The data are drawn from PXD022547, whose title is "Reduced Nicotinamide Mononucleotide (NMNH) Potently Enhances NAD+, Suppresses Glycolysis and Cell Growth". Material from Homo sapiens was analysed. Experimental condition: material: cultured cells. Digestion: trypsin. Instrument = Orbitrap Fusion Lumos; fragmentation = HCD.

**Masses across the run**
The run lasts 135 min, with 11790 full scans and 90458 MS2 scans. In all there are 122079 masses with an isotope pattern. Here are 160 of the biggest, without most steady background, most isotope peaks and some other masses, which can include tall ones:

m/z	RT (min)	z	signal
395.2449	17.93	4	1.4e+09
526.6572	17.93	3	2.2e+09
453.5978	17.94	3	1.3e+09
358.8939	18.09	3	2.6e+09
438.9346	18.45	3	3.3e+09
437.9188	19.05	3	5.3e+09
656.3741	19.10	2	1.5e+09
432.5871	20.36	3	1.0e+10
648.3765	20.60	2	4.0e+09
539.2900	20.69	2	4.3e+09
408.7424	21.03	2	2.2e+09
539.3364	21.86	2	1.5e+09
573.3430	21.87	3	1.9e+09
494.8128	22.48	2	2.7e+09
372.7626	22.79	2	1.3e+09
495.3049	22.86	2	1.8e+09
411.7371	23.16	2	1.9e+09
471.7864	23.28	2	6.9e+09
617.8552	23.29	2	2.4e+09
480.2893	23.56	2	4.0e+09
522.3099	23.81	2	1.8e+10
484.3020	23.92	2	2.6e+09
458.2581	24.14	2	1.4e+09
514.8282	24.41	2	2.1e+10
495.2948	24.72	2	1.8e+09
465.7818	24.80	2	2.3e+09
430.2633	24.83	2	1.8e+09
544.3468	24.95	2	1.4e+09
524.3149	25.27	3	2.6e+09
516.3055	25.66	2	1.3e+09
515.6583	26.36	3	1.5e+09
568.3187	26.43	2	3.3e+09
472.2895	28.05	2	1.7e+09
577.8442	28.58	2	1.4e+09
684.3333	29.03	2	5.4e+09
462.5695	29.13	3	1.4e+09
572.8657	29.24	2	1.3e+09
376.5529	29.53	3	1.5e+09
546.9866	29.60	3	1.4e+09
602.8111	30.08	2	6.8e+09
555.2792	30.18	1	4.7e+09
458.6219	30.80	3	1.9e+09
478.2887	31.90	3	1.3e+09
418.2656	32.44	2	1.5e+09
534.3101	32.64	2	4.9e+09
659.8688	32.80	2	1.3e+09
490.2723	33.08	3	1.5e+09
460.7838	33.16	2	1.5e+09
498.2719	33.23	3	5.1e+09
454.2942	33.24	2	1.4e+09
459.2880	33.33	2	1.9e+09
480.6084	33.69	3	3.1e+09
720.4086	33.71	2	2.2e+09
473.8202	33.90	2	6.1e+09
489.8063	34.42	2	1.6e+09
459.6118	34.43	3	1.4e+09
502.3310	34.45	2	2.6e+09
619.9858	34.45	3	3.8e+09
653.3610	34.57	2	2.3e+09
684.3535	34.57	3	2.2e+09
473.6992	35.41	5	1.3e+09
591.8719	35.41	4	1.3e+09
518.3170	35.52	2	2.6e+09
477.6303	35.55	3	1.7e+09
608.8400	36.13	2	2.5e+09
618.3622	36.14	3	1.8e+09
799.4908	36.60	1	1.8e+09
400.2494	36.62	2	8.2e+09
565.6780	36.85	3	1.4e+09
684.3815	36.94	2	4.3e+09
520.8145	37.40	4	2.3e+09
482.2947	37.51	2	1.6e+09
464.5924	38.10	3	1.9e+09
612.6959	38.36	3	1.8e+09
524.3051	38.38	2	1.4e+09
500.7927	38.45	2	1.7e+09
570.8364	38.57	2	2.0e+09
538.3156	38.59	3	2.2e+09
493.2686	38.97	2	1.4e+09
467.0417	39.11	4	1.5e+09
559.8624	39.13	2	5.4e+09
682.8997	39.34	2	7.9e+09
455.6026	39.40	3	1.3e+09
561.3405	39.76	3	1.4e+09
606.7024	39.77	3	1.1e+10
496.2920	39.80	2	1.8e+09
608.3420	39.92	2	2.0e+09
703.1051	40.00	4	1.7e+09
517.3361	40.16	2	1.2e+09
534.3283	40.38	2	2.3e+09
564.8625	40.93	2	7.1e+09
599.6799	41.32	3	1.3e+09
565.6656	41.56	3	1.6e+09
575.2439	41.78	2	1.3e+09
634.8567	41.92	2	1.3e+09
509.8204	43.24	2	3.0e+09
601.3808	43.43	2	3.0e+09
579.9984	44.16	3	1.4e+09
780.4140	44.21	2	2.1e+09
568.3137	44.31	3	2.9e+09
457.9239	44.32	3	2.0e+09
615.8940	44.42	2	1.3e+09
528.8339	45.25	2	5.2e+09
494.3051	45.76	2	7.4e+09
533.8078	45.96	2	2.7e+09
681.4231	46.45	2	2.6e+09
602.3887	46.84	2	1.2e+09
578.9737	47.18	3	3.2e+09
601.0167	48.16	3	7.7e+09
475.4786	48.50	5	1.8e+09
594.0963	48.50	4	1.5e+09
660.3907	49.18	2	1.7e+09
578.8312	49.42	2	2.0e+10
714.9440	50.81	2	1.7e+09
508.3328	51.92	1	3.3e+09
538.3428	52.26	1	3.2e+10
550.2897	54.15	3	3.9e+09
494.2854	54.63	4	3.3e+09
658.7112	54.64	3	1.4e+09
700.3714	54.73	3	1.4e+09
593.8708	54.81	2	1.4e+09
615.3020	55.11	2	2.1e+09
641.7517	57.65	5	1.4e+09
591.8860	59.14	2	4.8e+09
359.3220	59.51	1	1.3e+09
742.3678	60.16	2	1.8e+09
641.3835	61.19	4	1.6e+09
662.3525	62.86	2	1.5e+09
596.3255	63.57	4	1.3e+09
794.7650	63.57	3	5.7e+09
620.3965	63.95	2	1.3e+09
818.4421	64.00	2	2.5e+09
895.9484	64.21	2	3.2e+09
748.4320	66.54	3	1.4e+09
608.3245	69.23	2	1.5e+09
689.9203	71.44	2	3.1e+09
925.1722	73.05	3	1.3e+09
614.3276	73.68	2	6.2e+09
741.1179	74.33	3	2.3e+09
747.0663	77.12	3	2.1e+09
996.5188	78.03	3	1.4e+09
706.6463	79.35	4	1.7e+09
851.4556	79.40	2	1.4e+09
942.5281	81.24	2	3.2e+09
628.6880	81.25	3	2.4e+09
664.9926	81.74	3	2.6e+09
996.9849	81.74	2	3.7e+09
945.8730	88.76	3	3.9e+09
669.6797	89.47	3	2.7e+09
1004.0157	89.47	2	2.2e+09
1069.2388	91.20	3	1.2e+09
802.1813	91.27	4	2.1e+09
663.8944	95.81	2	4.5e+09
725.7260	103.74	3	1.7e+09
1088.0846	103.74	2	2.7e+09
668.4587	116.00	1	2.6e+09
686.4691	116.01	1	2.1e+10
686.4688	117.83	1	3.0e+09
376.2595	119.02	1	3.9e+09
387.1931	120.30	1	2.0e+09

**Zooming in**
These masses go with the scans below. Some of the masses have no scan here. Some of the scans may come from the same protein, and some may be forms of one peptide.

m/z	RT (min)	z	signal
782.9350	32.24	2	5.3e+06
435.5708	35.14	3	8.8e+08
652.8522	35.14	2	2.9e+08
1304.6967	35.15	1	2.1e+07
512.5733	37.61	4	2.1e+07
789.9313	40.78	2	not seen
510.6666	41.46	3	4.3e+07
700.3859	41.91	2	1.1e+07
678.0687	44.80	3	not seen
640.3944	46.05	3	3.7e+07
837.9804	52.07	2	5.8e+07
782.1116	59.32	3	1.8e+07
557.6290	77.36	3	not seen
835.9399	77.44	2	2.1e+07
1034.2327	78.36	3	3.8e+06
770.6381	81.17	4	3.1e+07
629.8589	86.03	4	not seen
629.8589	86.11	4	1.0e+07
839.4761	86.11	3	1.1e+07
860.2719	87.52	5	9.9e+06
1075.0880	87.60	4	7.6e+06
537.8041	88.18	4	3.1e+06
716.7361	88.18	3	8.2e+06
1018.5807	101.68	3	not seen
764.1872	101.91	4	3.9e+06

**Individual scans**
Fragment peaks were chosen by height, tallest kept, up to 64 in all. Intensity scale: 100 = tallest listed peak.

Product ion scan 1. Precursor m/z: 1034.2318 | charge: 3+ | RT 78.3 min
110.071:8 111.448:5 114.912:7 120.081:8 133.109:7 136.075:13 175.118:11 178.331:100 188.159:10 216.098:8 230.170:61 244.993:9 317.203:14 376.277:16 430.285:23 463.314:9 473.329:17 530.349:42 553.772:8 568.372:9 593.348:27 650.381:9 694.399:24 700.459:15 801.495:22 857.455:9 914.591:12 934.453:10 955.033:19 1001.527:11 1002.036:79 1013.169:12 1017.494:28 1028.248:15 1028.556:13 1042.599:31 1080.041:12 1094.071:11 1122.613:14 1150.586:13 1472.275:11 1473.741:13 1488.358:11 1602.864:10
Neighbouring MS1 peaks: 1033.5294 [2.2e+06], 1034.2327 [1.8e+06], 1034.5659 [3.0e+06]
Rank 1: [TMT6plex]-SLYTYC[Carbamidomethyl]PETEEINK[TMT6plex]LTGIGPK[TMT6plex]
ID confidence: confident, 99%
Close rivals: none close
Peak assignments:
136.075  immonium Y
230.170  whole tag
317.203  b1
376.277  y1
430.285  b2
473.329  y2
530.349  y3
593.348  b3
694.399  b4
700.459  y5
801.495  y6
857.455  b5
914.591  y7
1017.494  b6
1028.248  parent-18^3
1028.556  parent-17^3
1042.599  y15^2
1094.071  b14^2
1122.613  y16^2
1150.586  b15^2

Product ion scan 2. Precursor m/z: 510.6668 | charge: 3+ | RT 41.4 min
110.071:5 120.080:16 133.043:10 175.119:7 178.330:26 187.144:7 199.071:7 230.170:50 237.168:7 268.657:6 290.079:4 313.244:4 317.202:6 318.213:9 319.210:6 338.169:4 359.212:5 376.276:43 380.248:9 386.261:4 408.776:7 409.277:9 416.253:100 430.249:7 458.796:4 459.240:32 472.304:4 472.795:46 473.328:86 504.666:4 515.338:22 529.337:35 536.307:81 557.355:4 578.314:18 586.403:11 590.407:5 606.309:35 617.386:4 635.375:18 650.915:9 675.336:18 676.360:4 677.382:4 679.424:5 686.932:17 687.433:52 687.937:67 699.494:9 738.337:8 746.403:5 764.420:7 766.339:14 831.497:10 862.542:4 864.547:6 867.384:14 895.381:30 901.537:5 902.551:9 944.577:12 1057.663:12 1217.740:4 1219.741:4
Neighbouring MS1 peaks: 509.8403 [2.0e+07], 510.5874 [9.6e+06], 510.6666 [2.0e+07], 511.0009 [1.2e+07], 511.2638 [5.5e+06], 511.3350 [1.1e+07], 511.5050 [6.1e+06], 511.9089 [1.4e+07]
Rank 1: [TMT6plex]-EEK[TMT6plex]VLPK[TMT6plex]
ID confidence: fairly confident, 85%
Close rivals: none close
Peak assignments:
230.170  whole tag
237.168  y2^2
359.212  b1
376.276  y1
472.795  b4^2
473.328  y2
504.666  parent-18^3
529.337  b5^2
944.577  b4
1057.663  b5

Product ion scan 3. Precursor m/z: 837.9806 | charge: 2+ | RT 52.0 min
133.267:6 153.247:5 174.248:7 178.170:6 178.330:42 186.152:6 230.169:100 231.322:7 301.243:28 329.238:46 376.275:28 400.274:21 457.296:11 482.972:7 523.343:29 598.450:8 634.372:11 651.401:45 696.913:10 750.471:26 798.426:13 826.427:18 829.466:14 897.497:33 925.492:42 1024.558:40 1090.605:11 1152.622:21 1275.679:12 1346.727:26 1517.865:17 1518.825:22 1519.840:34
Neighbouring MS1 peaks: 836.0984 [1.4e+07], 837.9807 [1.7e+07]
Rank 1: [TMT6plex]-MRGFGFVQFK[TMT6plex]
ID confidence: fairly confident, 90%
Close rivals: none close
Peak assignments:
230.169  whole tag
376.275  y1
523.343  y2
634.372  y3-17
651.401  y3
750.471  y4
829.466  parent-17^2
897.497  a6
925.492  b6
1024.558  b7
1152.622  b8

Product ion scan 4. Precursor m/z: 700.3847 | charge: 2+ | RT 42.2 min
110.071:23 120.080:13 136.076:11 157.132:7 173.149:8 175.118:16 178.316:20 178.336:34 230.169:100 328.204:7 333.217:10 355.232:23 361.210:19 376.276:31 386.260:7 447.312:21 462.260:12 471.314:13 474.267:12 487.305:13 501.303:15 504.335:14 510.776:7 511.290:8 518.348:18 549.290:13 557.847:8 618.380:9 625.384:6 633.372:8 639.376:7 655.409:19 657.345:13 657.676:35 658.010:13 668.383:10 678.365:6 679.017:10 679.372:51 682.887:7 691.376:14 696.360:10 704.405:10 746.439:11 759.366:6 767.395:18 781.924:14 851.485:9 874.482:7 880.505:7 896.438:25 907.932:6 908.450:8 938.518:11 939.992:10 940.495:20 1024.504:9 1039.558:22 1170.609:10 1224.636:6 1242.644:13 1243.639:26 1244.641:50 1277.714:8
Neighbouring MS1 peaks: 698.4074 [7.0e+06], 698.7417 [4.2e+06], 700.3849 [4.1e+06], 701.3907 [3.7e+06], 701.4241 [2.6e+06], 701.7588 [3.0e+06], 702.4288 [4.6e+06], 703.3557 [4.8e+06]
Rank 1: [TMT6plex]-MTSFAEQK[TMT6plex]
ID confidence: confident, 99%
Close rivals: none close
Peak assignments:
120.080  immonium F
230.169  whole tag
333.217  a1
361.210  b1
376.276  y1
462.260  b2
487.305  y2-17
504.335  y2
549.290  b3
633.372  y3
691.376  parent-18^2
696.360  b4
704.405  y4
767.395  b5
851.485  y5
896.438  b6
938.518  y6
1024.504  b7
1039.558  y7

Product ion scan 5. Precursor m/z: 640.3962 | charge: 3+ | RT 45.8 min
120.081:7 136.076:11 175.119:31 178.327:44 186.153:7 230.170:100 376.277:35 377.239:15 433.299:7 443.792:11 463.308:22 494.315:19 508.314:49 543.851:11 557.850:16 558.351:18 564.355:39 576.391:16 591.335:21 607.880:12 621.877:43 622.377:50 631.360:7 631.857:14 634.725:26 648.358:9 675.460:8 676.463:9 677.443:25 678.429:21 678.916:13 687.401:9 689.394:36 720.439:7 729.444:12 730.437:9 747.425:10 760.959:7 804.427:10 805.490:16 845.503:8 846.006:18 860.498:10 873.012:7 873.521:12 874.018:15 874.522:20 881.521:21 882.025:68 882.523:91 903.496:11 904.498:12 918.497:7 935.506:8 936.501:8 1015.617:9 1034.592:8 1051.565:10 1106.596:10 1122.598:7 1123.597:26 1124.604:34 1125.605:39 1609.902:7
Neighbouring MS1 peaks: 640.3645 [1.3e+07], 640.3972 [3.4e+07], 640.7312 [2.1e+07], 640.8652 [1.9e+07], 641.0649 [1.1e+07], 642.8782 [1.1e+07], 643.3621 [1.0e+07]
Rank 1: [TMT6plex]-GIK[TMT6plex]EEVQLTSK[TMT6plex]
ID confidence: confident, 99%
Close rivals: none close
Peak assignments:
230.170  whole tag
376.277  y1
443.792  b4^2
463.308  y2
508.314  b5^2
557.850  b6^2
558.351  b6^2+i
564.355  y3
621.877  b7^2
622.377  b7^2+i
634.725  parent-17^3
677.443  y4
678.429  b8^2
720.439  b9-17^2
805.490  y5
1015.617  b5

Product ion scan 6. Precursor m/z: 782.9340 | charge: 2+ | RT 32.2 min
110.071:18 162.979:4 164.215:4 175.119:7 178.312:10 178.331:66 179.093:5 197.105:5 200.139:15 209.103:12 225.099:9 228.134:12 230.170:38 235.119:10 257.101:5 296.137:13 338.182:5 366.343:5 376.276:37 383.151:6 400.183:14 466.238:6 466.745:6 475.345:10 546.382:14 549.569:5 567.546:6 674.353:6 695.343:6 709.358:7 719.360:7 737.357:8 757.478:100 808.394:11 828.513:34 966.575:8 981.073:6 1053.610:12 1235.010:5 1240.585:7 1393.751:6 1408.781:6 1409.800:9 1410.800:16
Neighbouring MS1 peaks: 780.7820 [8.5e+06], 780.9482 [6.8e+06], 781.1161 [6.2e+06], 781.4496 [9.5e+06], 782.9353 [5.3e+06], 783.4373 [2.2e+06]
Rank 1: NLDGISHAPNAVK[TMT6plex]
ID confidence: confident, 99%
Close rivals: none close
Peak assignments:
110.071  immonium H
197.105  SH-28 internal
200.139  a2
209.103  HA internal
225.099  SH internal
228.134  b2
230.170  whole tag
296.137  SHA internal
338.182  ISH internal
376.276  y1
400.183  b4
475.345  y2
546.382  y3
709.358  a7
737.357  b7
757.478  y5
808.394  b8
828.513  y6

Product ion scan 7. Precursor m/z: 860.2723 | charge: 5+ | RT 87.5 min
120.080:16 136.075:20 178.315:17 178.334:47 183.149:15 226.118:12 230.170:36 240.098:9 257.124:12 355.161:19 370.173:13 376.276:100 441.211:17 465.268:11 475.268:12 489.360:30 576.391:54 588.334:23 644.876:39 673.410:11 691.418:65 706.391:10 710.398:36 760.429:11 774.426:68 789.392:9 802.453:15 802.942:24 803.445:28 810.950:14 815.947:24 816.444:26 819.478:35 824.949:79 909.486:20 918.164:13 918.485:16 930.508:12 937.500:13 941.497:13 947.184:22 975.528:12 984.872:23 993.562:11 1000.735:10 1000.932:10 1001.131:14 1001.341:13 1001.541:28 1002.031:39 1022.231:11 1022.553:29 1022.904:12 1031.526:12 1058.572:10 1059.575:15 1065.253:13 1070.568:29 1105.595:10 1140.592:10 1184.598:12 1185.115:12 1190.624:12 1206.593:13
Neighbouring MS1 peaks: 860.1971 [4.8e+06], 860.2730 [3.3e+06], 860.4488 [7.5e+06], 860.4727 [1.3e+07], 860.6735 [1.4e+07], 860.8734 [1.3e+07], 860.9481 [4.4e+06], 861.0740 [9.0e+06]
Rank 1: [TMT6plex]-LVTREEFAIMQTPAGELYDK[TMT6plex]SIIQSAQQDSIK[TMT6plex]
ID confidence: confident, 99%
Close rivals: none close
Peak assignments:
120.080  immonium F
136.075  immonium Y
226.118  PAG internal
230.170  whole tag
257.124  QQ internal
355.161  PAGE internal
376.276  y1
465.268  y6-18^2
489.360  y2
576.391  y3
588.334  b8^2
644.876  b9^2
673.410  y4-18
691.418  y4
710.398  b10^2
774.426  b11^2
802.453  y5-17
815.947  b12-18^2
816.444  b12-17^2
819.478  y5
824.949  b12^2
930.508  y6-17
937.500  b15^2
1001.541  y7-17
1002.031  b16^2
1022.231  b23^3
1058.572  b17^2
1065.253  y25^3
1105.595  y8

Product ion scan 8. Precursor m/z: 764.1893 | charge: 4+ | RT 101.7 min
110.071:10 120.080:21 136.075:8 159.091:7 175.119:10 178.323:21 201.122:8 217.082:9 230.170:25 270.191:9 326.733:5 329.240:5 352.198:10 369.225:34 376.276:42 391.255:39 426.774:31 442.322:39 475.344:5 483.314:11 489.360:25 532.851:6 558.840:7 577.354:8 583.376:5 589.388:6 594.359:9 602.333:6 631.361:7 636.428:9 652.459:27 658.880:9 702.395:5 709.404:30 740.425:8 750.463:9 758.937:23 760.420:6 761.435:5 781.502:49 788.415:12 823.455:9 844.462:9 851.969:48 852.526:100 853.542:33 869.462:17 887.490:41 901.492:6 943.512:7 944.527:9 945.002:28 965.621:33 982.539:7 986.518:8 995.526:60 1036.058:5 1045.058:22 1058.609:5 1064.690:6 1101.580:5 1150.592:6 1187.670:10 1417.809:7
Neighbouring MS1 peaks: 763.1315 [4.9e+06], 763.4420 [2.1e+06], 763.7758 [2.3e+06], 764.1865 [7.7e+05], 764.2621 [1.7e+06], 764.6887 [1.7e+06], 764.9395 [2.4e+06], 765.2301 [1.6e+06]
Rank 1: [TMT6plex]-VLPLEALVTDAGEVTEAGK[TMT6plex]AYVPPR
ID confidence: confident, 99%
Close rivals: none close
Peak assignments:
136.075  immonium Y
175.119  y1
201.122  VT internal
217.082  TD internal
230.170  whole tag
329.240  b1
352.198  y3-17
369.225  y3
442.322  b2
558.840  y8^2
594.359  y9^2
631.361  y5
652.459  b4
658.880  y10^2
702.395  y6
709.404  y11^2
758.937  y12^2
781.502  b5
823.455  y13^2
851.969  y14^2
887.490  y15^2
945.002  y16^2
965.621  b7
986.518  y17-18^2
995.526  y17^2
1036.058  y18-18^2
1045.058  y18^2
1064.690  b8
1417.809  y11

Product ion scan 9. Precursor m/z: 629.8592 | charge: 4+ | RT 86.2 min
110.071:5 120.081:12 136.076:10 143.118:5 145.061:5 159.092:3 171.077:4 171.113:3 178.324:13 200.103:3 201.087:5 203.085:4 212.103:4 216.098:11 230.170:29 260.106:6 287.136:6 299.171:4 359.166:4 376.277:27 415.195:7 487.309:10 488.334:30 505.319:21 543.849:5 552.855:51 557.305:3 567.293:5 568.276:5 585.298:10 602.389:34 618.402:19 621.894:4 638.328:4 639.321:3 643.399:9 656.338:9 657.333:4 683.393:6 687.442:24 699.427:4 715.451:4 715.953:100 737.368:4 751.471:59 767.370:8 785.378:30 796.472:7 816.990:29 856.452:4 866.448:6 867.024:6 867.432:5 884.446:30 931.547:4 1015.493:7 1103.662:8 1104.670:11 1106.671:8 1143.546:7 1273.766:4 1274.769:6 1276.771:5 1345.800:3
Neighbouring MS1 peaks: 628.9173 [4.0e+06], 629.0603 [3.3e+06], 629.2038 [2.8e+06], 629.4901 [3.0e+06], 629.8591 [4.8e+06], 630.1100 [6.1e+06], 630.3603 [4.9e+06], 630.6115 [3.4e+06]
Rank 1: SGAAQGLAEVMAGLGVEK[TMT6plex]LEK[TMT6plex]
ID confidence: confident, 99%
Close rivals: none close
Peak assignments:
143.118  GL-28 internal
145.061  b2
171.113  GL internal
200.103  AQ internal
201.087  AE internal
203.085  MA internal
216.098  b3
230.170  whole tag
260.106  MAG internal
287.136  b4
299.171  QGL internal
376.277  y1
415.195  b5
487.309  y2-18
488.334  y4^2
505.319  y2
543.849  y5-18^2
552.855  y5^2
557.305  a7
567.293  b7-18
568.276  b7-17
585.298  b7
602.389  y6^2
618.402  y3
621.894  y7-18^2
638.328  b8-18
643.399  GVEK[TMT6plex] internal
656.338  b8
687.442  y8^2
715.953  y9^2
751.471  y10^2
767.370  b9-18
785.378  b9
816.990  y11^2
856.452  a10
884.446  b10
1015.493  b11
1143.546  b13

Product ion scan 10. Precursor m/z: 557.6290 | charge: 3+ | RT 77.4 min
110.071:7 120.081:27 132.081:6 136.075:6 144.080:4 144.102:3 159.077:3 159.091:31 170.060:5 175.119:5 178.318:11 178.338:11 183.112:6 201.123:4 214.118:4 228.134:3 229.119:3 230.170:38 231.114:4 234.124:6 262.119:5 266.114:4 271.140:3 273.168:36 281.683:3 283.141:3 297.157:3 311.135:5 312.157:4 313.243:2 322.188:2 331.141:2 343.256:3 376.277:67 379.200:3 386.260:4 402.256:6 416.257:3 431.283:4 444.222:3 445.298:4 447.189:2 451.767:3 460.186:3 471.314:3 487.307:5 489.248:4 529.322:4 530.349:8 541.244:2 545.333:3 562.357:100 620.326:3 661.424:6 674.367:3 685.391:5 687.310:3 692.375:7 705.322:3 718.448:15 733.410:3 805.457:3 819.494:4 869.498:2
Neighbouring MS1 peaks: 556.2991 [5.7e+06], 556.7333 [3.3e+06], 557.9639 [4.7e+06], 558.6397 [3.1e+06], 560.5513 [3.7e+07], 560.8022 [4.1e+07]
Rank 1: AGVNFSEFTGVWK[TMT6plex]
ID confidence: confident, 99%
Close rivals: none close
Peak assignments:
120.081  immonium F
159.077  TG internal
159.091  immonium W
214.118  VN internal
228.134  b3
230.170  whole tag
234.124  NF-28 internal
262.119  NF internal
271.140  GVN internal
273.168  y2-17^2
281.683  y2^2
376.277  y1
444.222  TGVW internal
489.248  b5
545.333  y2-17
562.357  y2
661.424  y3
687.310  b7-18
705.322  b7
718.448  y4
819.494  y5

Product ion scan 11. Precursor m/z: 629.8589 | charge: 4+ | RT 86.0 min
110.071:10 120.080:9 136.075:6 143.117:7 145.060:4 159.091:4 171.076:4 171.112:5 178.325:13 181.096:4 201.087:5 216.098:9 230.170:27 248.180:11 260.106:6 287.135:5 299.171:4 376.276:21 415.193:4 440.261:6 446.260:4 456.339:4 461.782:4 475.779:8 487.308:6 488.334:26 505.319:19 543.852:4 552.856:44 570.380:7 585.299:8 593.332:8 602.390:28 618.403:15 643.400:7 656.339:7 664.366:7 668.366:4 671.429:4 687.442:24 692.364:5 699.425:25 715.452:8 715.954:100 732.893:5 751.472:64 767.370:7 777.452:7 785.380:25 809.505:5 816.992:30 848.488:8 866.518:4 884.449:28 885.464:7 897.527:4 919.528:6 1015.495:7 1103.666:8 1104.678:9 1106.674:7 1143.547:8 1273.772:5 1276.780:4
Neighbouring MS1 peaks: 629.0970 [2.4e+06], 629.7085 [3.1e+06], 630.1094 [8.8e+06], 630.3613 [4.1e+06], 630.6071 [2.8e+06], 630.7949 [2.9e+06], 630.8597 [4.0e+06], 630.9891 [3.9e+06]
The same precursor as scan 9 and at about the same time. The peaks in common include scan 9's y3, y4^2, y5^2, y6^2, y8^2, y9^2, y10^2 and y11^2.
Rank 1: SGAAQGLAEVMAGLGVEK[TMT6plex]LEK[TMT6plex]
ID confidence: confident, 99%
Close rivals: none close
Peak assignments:
143.117  GL-28 internal
145.060  b2
171.112  GL internal
201.087  AE internal
216.098  b3
230.170  whole tag
260.106  MAG internal
287.135  b4
299.171  QGL internal
376.276  y1
415.193  b5
487.308  y2-18
488.334  y4^2
505.319  y2
543.852  y5-18^2
552.856  y5^2
585.299  b7
602.390  y6^2
618.403  y3
643.400  GVEK[TMT6plex] internal
656.339  b8
687.442  y8^2
715.954  y9^2
751.472  y10^2
767.370  b9-18
785.380  b9
816.992  y11^2
866.518  y12^2
884.449  b10
1015.495  b11
1143.547  b13

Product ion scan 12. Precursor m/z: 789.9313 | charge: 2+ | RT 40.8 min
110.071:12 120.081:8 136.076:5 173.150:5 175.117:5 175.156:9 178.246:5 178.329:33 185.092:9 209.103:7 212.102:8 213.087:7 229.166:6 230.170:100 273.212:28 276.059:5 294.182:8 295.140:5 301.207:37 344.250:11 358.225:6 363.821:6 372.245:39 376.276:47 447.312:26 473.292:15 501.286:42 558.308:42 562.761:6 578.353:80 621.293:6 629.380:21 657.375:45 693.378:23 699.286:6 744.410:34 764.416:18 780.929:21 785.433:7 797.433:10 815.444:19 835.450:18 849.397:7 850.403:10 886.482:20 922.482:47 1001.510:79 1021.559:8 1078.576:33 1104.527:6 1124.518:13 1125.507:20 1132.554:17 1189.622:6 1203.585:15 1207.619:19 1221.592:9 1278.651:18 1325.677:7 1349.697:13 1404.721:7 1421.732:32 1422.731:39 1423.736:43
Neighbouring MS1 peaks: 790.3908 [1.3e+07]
Rank 1: [TMT6plex]-AAEGVSAADMAK[TMT6plex]
ID confidence: confident, 99%
Close rivals: none close
Peak assignments:
230.170  whole tag
273.212  a1
301.207  b1
344.250  a2
372.245  b2
376.276  y1
447.312  y2
473.292  a3
501.286  b3
558.308  b4
578.353  y3
629.380  a5
657.375  b5
693.378  y4
744.410  b6
764.416  y5
780.929  parent-18^2
797.433  b7-18
815.444  b7
835.450  y6
886.482  b8
922.482  y7
1001.510  b9
1021.559  y8
1078.576  y9
1132.554  b10
1203.585  b11
1207.619  y10
1278.651  y11

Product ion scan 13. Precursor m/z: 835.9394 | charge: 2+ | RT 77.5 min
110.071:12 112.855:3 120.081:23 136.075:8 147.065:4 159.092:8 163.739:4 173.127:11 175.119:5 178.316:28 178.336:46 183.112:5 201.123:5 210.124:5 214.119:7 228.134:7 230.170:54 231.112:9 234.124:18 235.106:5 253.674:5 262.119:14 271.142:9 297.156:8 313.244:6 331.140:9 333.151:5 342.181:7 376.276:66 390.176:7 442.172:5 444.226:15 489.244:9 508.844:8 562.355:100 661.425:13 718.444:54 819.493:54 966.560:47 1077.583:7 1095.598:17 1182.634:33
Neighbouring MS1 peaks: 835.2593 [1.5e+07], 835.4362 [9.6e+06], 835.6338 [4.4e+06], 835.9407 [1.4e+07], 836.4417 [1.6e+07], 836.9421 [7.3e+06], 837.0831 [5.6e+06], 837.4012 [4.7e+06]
The same neutral mass as scan 10, in a different charge state and at about the same time. Shared peaks include scan 10's b3, b5, y1, y2, y3, y4 and y5.
Rank 1: AGVNFSEFTGVWK[TMT6plex]
ID confidence: confident, 99%
Close rivals: none close
Peak assignments:
120.081  immonium F
159.092  immonium W
210.124  b3-18
214.119  VN internal
228.134  b3
230.170  whole tag
234.124  NF-28 internal
235.106  FS internal
262.119  NF internal
271.142  GVN internal
376.276  y1
444.226  TGVW internal
489.244  b5
562.355  y2
661.425  y3
718.444  y4
819.493  y5
966.560  y6
1077.583  y7-18
1095.598  y7
1182.634  y8

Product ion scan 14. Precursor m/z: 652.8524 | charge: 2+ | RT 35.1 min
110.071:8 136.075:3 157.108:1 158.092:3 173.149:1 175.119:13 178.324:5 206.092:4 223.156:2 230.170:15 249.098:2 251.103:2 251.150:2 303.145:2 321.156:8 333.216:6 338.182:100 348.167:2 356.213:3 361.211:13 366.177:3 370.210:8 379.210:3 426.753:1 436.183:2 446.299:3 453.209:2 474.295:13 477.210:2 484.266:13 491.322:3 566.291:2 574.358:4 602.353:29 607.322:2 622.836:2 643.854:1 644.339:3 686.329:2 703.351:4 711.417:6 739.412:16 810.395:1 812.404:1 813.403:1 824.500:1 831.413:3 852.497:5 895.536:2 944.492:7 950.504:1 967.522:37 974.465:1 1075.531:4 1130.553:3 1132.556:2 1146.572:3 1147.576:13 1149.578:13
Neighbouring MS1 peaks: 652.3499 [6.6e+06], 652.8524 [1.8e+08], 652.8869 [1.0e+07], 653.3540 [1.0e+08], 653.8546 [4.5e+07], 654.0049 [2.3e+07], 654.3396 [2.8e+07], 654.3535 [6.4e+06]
Rank 1: [TMT6plex]-MLQHIDYR
ID confidence: confident, 99%
Close rivals: none close
Peak assignments:
110.071  immonium H
136.075  immonium Y
157.108  y1-18
158.092  y1-17
175.119  y1
223.156  HI-28 internal
230.170  whole tag
251.150  HI internal
321.156  y2-17
333.216  a1
338.182  y2
361.211  b1
366.177  HID internal
370.210  b4^2
379.210  LQH internal
426.753  b5^2
436.183  y3-17
446.299  a2
453.209  y3
474.295  b2
484.266  b6^2
566.291  y4
574.358  a3
602.353  b3
643.854  parent-18^2
644.339  parent-17^2
686.329  y5-17
703.351  y5
711.417  a4
739.412  b4
813.403  y6-18
824.500  a5
831.413  y6
852.497  b5
944.492  y7
950.504  b6-17
967.522  b6

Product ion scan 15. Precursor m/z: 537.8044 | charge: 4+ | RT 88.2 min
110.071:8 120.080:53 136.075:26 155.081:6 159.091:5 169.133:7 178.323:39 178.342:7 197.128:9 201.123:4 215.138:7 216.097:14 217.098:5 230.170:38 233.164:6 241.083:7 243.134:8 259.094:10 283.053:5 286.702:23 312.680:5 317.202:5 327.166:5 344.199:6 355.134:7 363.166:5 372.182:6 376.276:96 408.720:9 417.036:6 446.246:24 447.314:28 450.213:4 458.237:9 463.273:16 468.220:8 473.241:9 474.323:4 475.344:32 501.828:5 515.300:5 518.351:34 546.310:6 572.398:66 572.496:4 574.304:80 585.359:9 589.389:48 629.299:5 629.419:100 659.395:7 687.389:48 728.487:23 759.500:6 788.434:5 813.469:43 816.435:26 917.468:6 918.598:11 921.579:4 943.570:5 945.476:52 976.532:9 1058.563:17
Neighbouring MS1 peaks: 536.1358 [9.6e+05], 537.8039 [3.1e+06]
Rank 1: [TMT6plex]-SEQLEELFSQVGPVK[TMT6plex]
ID confidence: confident, 99%
Close rivals: none close
Peak assignments:
120.080  immonium F
155.081  GP internal
169.133  PV-28 internal
197.128  PV internal
215.138  LE-28 internal
216.097  SQ internal
230.170  whole tag
241.083  EE-18 internal
243.134  LE internal
259.094  EE internal
286.702  y3^2
317.202  b1
363.166  FSQ internal
376.276  y1
446.246  b2
475.344  y2
546.310  a3
572.398  y3
574.304  b3
629.419  y4
659.395  a4
687.389  b4
728.487  y5
788.434  a5
816.435  b5
943.570  y7
945.476  b6
1058.563  b7

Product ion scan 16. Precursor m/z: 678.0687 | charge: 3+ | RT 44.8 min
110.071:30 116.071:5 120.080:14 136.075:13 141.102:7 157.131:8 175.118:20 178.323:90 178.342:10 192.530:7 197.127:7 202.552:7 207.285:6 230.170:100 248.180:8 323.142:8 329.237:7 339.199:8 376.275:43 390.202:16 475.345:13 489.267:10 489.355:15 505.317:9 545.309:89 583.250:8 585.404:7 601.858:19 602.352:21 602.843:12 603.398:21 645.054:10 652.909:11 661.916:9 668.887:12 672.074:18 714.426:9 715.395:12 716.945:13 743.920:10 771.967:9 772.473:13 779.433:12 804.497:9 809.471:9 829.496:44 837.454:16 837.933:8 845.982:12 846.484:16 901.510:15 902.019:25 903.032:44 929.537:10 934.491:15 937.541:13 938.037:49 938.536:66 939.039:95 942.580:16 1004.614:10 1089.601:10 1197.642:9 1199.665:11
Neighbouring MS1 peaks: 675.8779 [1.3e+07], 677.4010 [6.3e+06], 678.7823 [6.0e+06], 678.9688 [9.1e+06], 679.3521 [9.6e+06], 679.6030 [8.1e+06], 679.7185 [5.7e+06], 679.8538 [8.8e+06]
Rank 1: [TMT6plex]-C[Carbamidomethyl]VAGK[TMT6plex]DLPEGAVK[TMT6plex] at M+1
ID confidence: confident, 99%
Close rivals: none close
Peak assignments:
230.170  whole tag
376.275  y1
390.202  b1
475.345  y2
489.267  b2
545.309  b6^2
601.858  b7^2
603.398  y4
714.426  y5-18
771.967  y11^2
772.473  y11^2+i
829.496  y6
942.580  y7
1089.601  b6

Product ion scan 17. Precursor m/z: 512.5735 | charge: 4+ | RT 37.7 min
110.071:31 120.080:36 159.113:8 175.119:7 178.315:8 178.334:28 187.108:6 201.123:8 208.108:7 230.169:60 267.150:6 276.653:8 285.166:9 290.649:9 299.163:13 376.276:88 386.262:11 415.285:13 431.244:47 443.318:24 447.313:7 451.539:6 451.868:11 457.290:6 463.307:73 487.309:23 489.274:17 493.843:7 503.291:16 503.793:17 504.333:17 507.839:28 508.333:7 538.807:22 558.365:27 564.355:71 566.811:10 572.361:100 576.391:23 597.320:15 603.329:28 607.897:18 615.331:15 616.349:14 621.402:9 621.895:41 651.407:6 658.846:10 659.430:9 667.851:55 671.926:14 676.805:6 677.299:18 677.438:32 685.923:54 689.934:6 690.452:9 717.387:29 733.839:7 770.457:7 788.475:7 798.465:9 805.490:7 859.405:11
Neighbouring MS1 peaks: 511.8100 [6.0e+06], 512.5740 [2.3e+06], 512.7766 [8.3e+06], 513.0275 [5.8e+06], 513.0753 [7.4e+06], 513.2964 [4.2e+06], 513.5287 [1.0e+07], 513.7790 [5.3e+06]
Compared with scan 5, this peptide measures about 128.10 Da heavier. Shared peaks include scan 5's y1, y2, y3, y4 and y5. Moved by the same mass, divided by the ion's charge: that scan's b4^2 to 507.839 (b5^2 here), b5^2 to 572.361 (b6^2 here), b6^2 to 621.895 (b7^2 here), b7^2 to 685.923 (b8^2 here).
Rank 1: [TMT6plex]-KGIK[TMT6plex]EEVQLTSK[TMT6plex]
ID confidence: leaning, 75%
Close rivals: K[TMT6plex]GIK[TMT6plex]EEVQLTSK[TMT6plex], doubtful, 20%
Too few site-determining ions to place the modification firmly.
Peak assignments, taking the likeliest candidate:
230.169  whole tag
376.276  y1
415.285  b2
443.318  b4^2
463.307  y2
487.309  K[TMT6plex]E internal
507.839  b5^2
564.355  y3
572.361  b6^2
616.349  K[TMT6plex]EE internal
621.895  b7^2
659.430  y4-18
677.438  y4
685.923  b8^2
788.475  y5-17
805.490  y5

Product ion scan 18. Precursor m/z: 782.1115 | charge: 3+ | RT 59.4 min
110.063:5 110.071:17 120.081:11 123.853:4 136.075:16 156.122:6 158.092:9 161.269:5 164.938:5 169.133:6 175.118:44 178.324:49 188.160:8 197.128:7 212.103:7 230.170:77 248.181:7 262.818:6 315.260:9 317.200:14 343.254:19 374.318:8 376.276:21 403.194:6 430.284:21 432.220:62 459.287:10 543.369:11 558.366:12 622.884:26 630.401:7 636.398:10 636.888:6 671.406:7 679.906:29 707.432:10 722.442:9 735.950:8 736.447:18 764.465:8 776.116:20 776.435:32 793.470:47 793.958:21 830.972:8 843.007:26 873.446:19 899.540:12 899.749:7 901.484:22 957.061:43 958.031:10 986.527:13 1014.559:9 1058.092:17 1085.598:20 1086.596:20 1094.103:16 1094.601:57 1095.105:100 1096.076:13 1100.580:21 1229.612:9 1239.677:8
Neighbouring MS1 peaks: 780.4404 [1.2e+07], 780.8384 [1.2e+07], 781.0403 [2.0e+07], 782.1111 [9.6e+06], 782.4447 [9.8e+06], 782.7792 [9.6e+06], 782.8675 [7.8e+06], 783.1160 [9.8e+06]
Rank 1: [TMT6plex]-SLLSQK[TMT6plex]ENINVLDQER
ID confidence: confident, 99%
Close rivals: none close
Peak assignments:
158.092  y1-17
175.118  y1
230.170  whole tag
317.200  b1
430.284  b2
432.220  y3
543.369  b3
558.366  b6^2
622.884  b7^2
630.401  b4
679.906  b8^2
736.447  b9^2
776.116  parent-18^3
776.435  parent-17^3
793.470  b10^2
843.007  b11^2
873.446  y7
899.540  b12^2
901.484  y13^2
957.061  b13^2
958.031  y14^2
986.527  y8
1014.559  y15^2
1085.598  b15^2
1100.580  y9
1229.612  y10

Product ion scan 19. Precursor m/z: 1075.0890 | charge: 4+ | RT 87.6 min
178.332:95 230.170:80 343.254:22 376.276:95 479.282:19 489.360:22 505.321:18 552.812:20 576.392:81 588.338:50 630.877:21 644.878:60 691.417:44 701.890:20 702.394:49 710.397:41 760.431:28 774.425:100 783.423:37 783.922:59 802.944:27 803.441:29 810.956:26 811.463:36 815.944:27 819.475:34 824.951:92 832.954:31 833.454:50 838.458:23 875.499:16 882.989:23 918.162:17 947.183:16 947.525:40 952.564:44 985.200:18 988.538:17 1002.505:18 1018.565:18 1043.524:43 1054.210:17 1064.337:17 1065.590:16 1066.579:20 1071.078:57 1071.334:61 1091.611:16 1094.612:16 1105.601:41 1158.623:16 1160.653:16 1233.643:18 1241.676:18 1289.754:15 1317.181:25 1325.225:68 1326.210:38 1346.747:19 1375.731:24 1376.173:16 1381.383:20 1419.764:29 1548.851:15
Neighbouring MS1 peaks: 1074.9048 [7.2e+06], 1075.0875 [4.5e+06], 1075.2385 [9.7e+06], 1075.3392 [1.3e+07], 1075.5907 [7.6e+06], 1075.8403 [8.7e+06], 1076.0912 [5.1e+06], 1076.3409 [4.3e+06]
The same neutral mass as scan 7, in a different charge state and at about the same time. Recurring here: scan 7's b11^2, b12^2, y1, y2, y3, y4, y5 and y8.
Rank 1: [TMT6plex]-LVTREEFAIMQTPAGELYDK[TMT6plex]SIIQSAQQDSIK[TMT6plex]
ID confidence: confident, 99%
Close rivals: none close
Peak assignments:
230.170  whole tag
343.254  b1
376.276  y1
479.282  b6^2
489.360  y2
552.812  b7^2
576.392  y3
588.338  b8^2
644.878  b9^2
691.417  y4
701.890  b10-17^2
710.397  b10^2
774.425  b11^2
815.944  b12-18^2
819.475  y5
824.951  b12^2
947.525  y6
952.564  y13^2
1018.565  y7
1091.611  y15^2
1105.601  y8
1158.623  b8-17
1325.225  y20^2
1346.747  y10

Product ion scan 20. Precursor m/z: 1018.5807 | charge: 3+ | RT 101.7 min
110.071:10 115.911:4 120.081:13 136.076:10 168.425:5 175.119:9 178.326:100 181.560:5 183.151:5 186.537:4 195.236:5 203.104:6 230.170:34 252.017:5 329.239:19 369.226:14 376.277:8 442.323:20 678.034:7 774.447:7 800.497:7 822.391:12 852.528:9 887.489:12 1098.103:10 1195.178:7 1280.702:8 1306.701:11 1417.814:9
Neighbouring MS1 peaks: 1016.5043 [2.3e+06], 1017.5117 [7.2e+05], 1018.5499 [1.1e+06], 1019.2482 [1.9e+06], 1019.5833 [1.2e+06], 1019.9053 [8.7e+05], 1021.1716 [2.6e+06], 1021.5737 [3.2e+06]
Same neutral mass as scan 8, in a different charge state and at about the same time. The peaks in common include scan 8's b1, b2, y1, y3, y11 and y15^2.
Rank 1: [TMT6plex]-VLPLEALVTDAGEVTEAGK[TMT6plex]AYVPPR
ID confidence: fairly confident, 90%
Close rivals: none close
Peak assignments:
136.076  immonium Y
175.119  y1
230.170  whole tag
329.239  b1
369.226  y3
442.323  b2
852.528  b6
887.489  y15^2
1306.701  y23^2
1417.814  y11

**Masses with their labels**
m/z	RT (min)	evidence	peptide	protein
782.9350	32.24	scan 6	NLDGISHAPNAVK[TMT6plex]	GGH
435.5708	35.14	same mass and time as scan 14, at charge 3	[TMT6plex]-MLQHIDYR	SNRPB (or a close relative)
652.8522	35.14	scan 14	[TMT6plex]-MLQHIDYR	SNRPB (or a close relative)
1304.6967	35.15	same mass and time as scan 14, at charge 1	[TMT6plex]-MLQHIDYR	SNRPB (or a close relative)
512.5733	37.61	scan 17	[TMT6plex]-KGIK[TMT6plex]EEVQLTSK[TMT6plex] (site uncertain)	GCN1
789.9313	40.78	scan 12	[TMT6plex]-AAEGVSAADMAK[TMT6plex]	RBM28
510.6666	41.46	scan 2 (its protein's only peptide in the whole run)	[TMT6plex]-EEK[TMT6plex]VLPK[TMT6plex]	DRC7 (rests on one peptide)
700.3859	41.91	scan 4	[TMT6plex]-MTSFAEQK[TMT6plex]	CAMSAP2
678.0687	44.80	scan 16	[TMT6plex]-C[Carbamidomethyl]VAGK[TMT6plex]DLPEGAVK[TMT6plex] at M+1	GCN1
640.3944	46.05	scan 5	[TMT6plex]-GIK[TMT6plex]EEVQLTSK[TMT6plex]	GCN1
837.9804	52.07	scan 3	[TMT6plex]-MRGFGFVQFK[TMT6plex]	RBM28
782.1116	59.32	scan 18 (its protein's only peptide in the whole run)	[TMT6plex]-SLLSQK[TMT6plex]ENINVLDQER	ANKRD52 (rests on one peptide)
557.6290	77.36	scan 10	AGVNFSEFTGVWK[TMT6plex]	PDCD6
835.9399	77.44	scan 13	AGVNFSEFTGVWK[TMT6plex]	PDCD6
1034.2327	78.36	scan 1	[TMT6plex]-SLYTYC[Carbamidomethyl]PETEEINK[TMT6plex]LTGIGPK[TMT6plex]	CAMSAP2
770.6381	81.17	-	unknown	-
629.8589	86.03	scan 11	SGAAQGLAEVMAGLGVEK[TMT6plex]LEK[TMT6plex]	GCN1
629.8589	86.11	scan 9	SGAAQGLAEVMAGLGVEK[TMT6plex]LEK[TMT6plex]	GCN1
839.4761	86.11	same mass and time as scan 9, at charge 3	SGAAQGLAEVMAGLGVEK[TMT6plex]LEK[TMT6plex]	GCN1
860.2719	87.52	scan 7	[TMT6plex]-LVTREEFAIMQTPAGELYDK[TMT6plex]SIIQSAQQDSIK[TMT6plex]	GCN1
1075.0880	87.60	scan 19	[TMT6plex]-LVTREEFAIMQTPAGELYDK[TMT6plex]SIIQSAQQDSIK[TMT6plex]	GCN1
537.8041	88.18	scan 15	[TMT6plex]-SEQLEELFSQVGPVK[TMT6plex]	RBM28
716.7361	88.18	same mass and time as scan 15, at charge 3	[TMT6plex]-SEQLEELFSQVGPVK[TMT6plex]	RBM28
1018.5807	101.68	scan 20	[TMT6plex]-VLPLEALVTDAGEVTEAGK[TMT6plex]AYVPPR	GCN1
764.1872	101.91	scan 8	[TMT6plex]-VLPLEALVTDAGEVTEAGK[TMT6plex]AYVPPR	GCN1

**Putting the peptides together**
- Scans 1 and 4: 2 peptides of Calmodulin-regulated spectrin-associated protein 2 (CAMSAP2, Q08AD1). These scans cover residues 697-704 and 1411-1431 of its 1489 residues.
- Scans 3, 12 and 15: 3 peptides of RNA-binding protein 28 (RBM28, Q9NW13). These scans cover residues 17-31, 153-162 and 454-465 of its 759 residues.
- Scans 5, 7, 8, 9, 11, 16, 17, 19 and 20: 6 peptides of Stalled ribosome sensor GCN1 (GCN1, Q92616). These scans cover residues 36-48, 617-641, 757-788, 818-829 and 1714-1734 of its 2671 residues.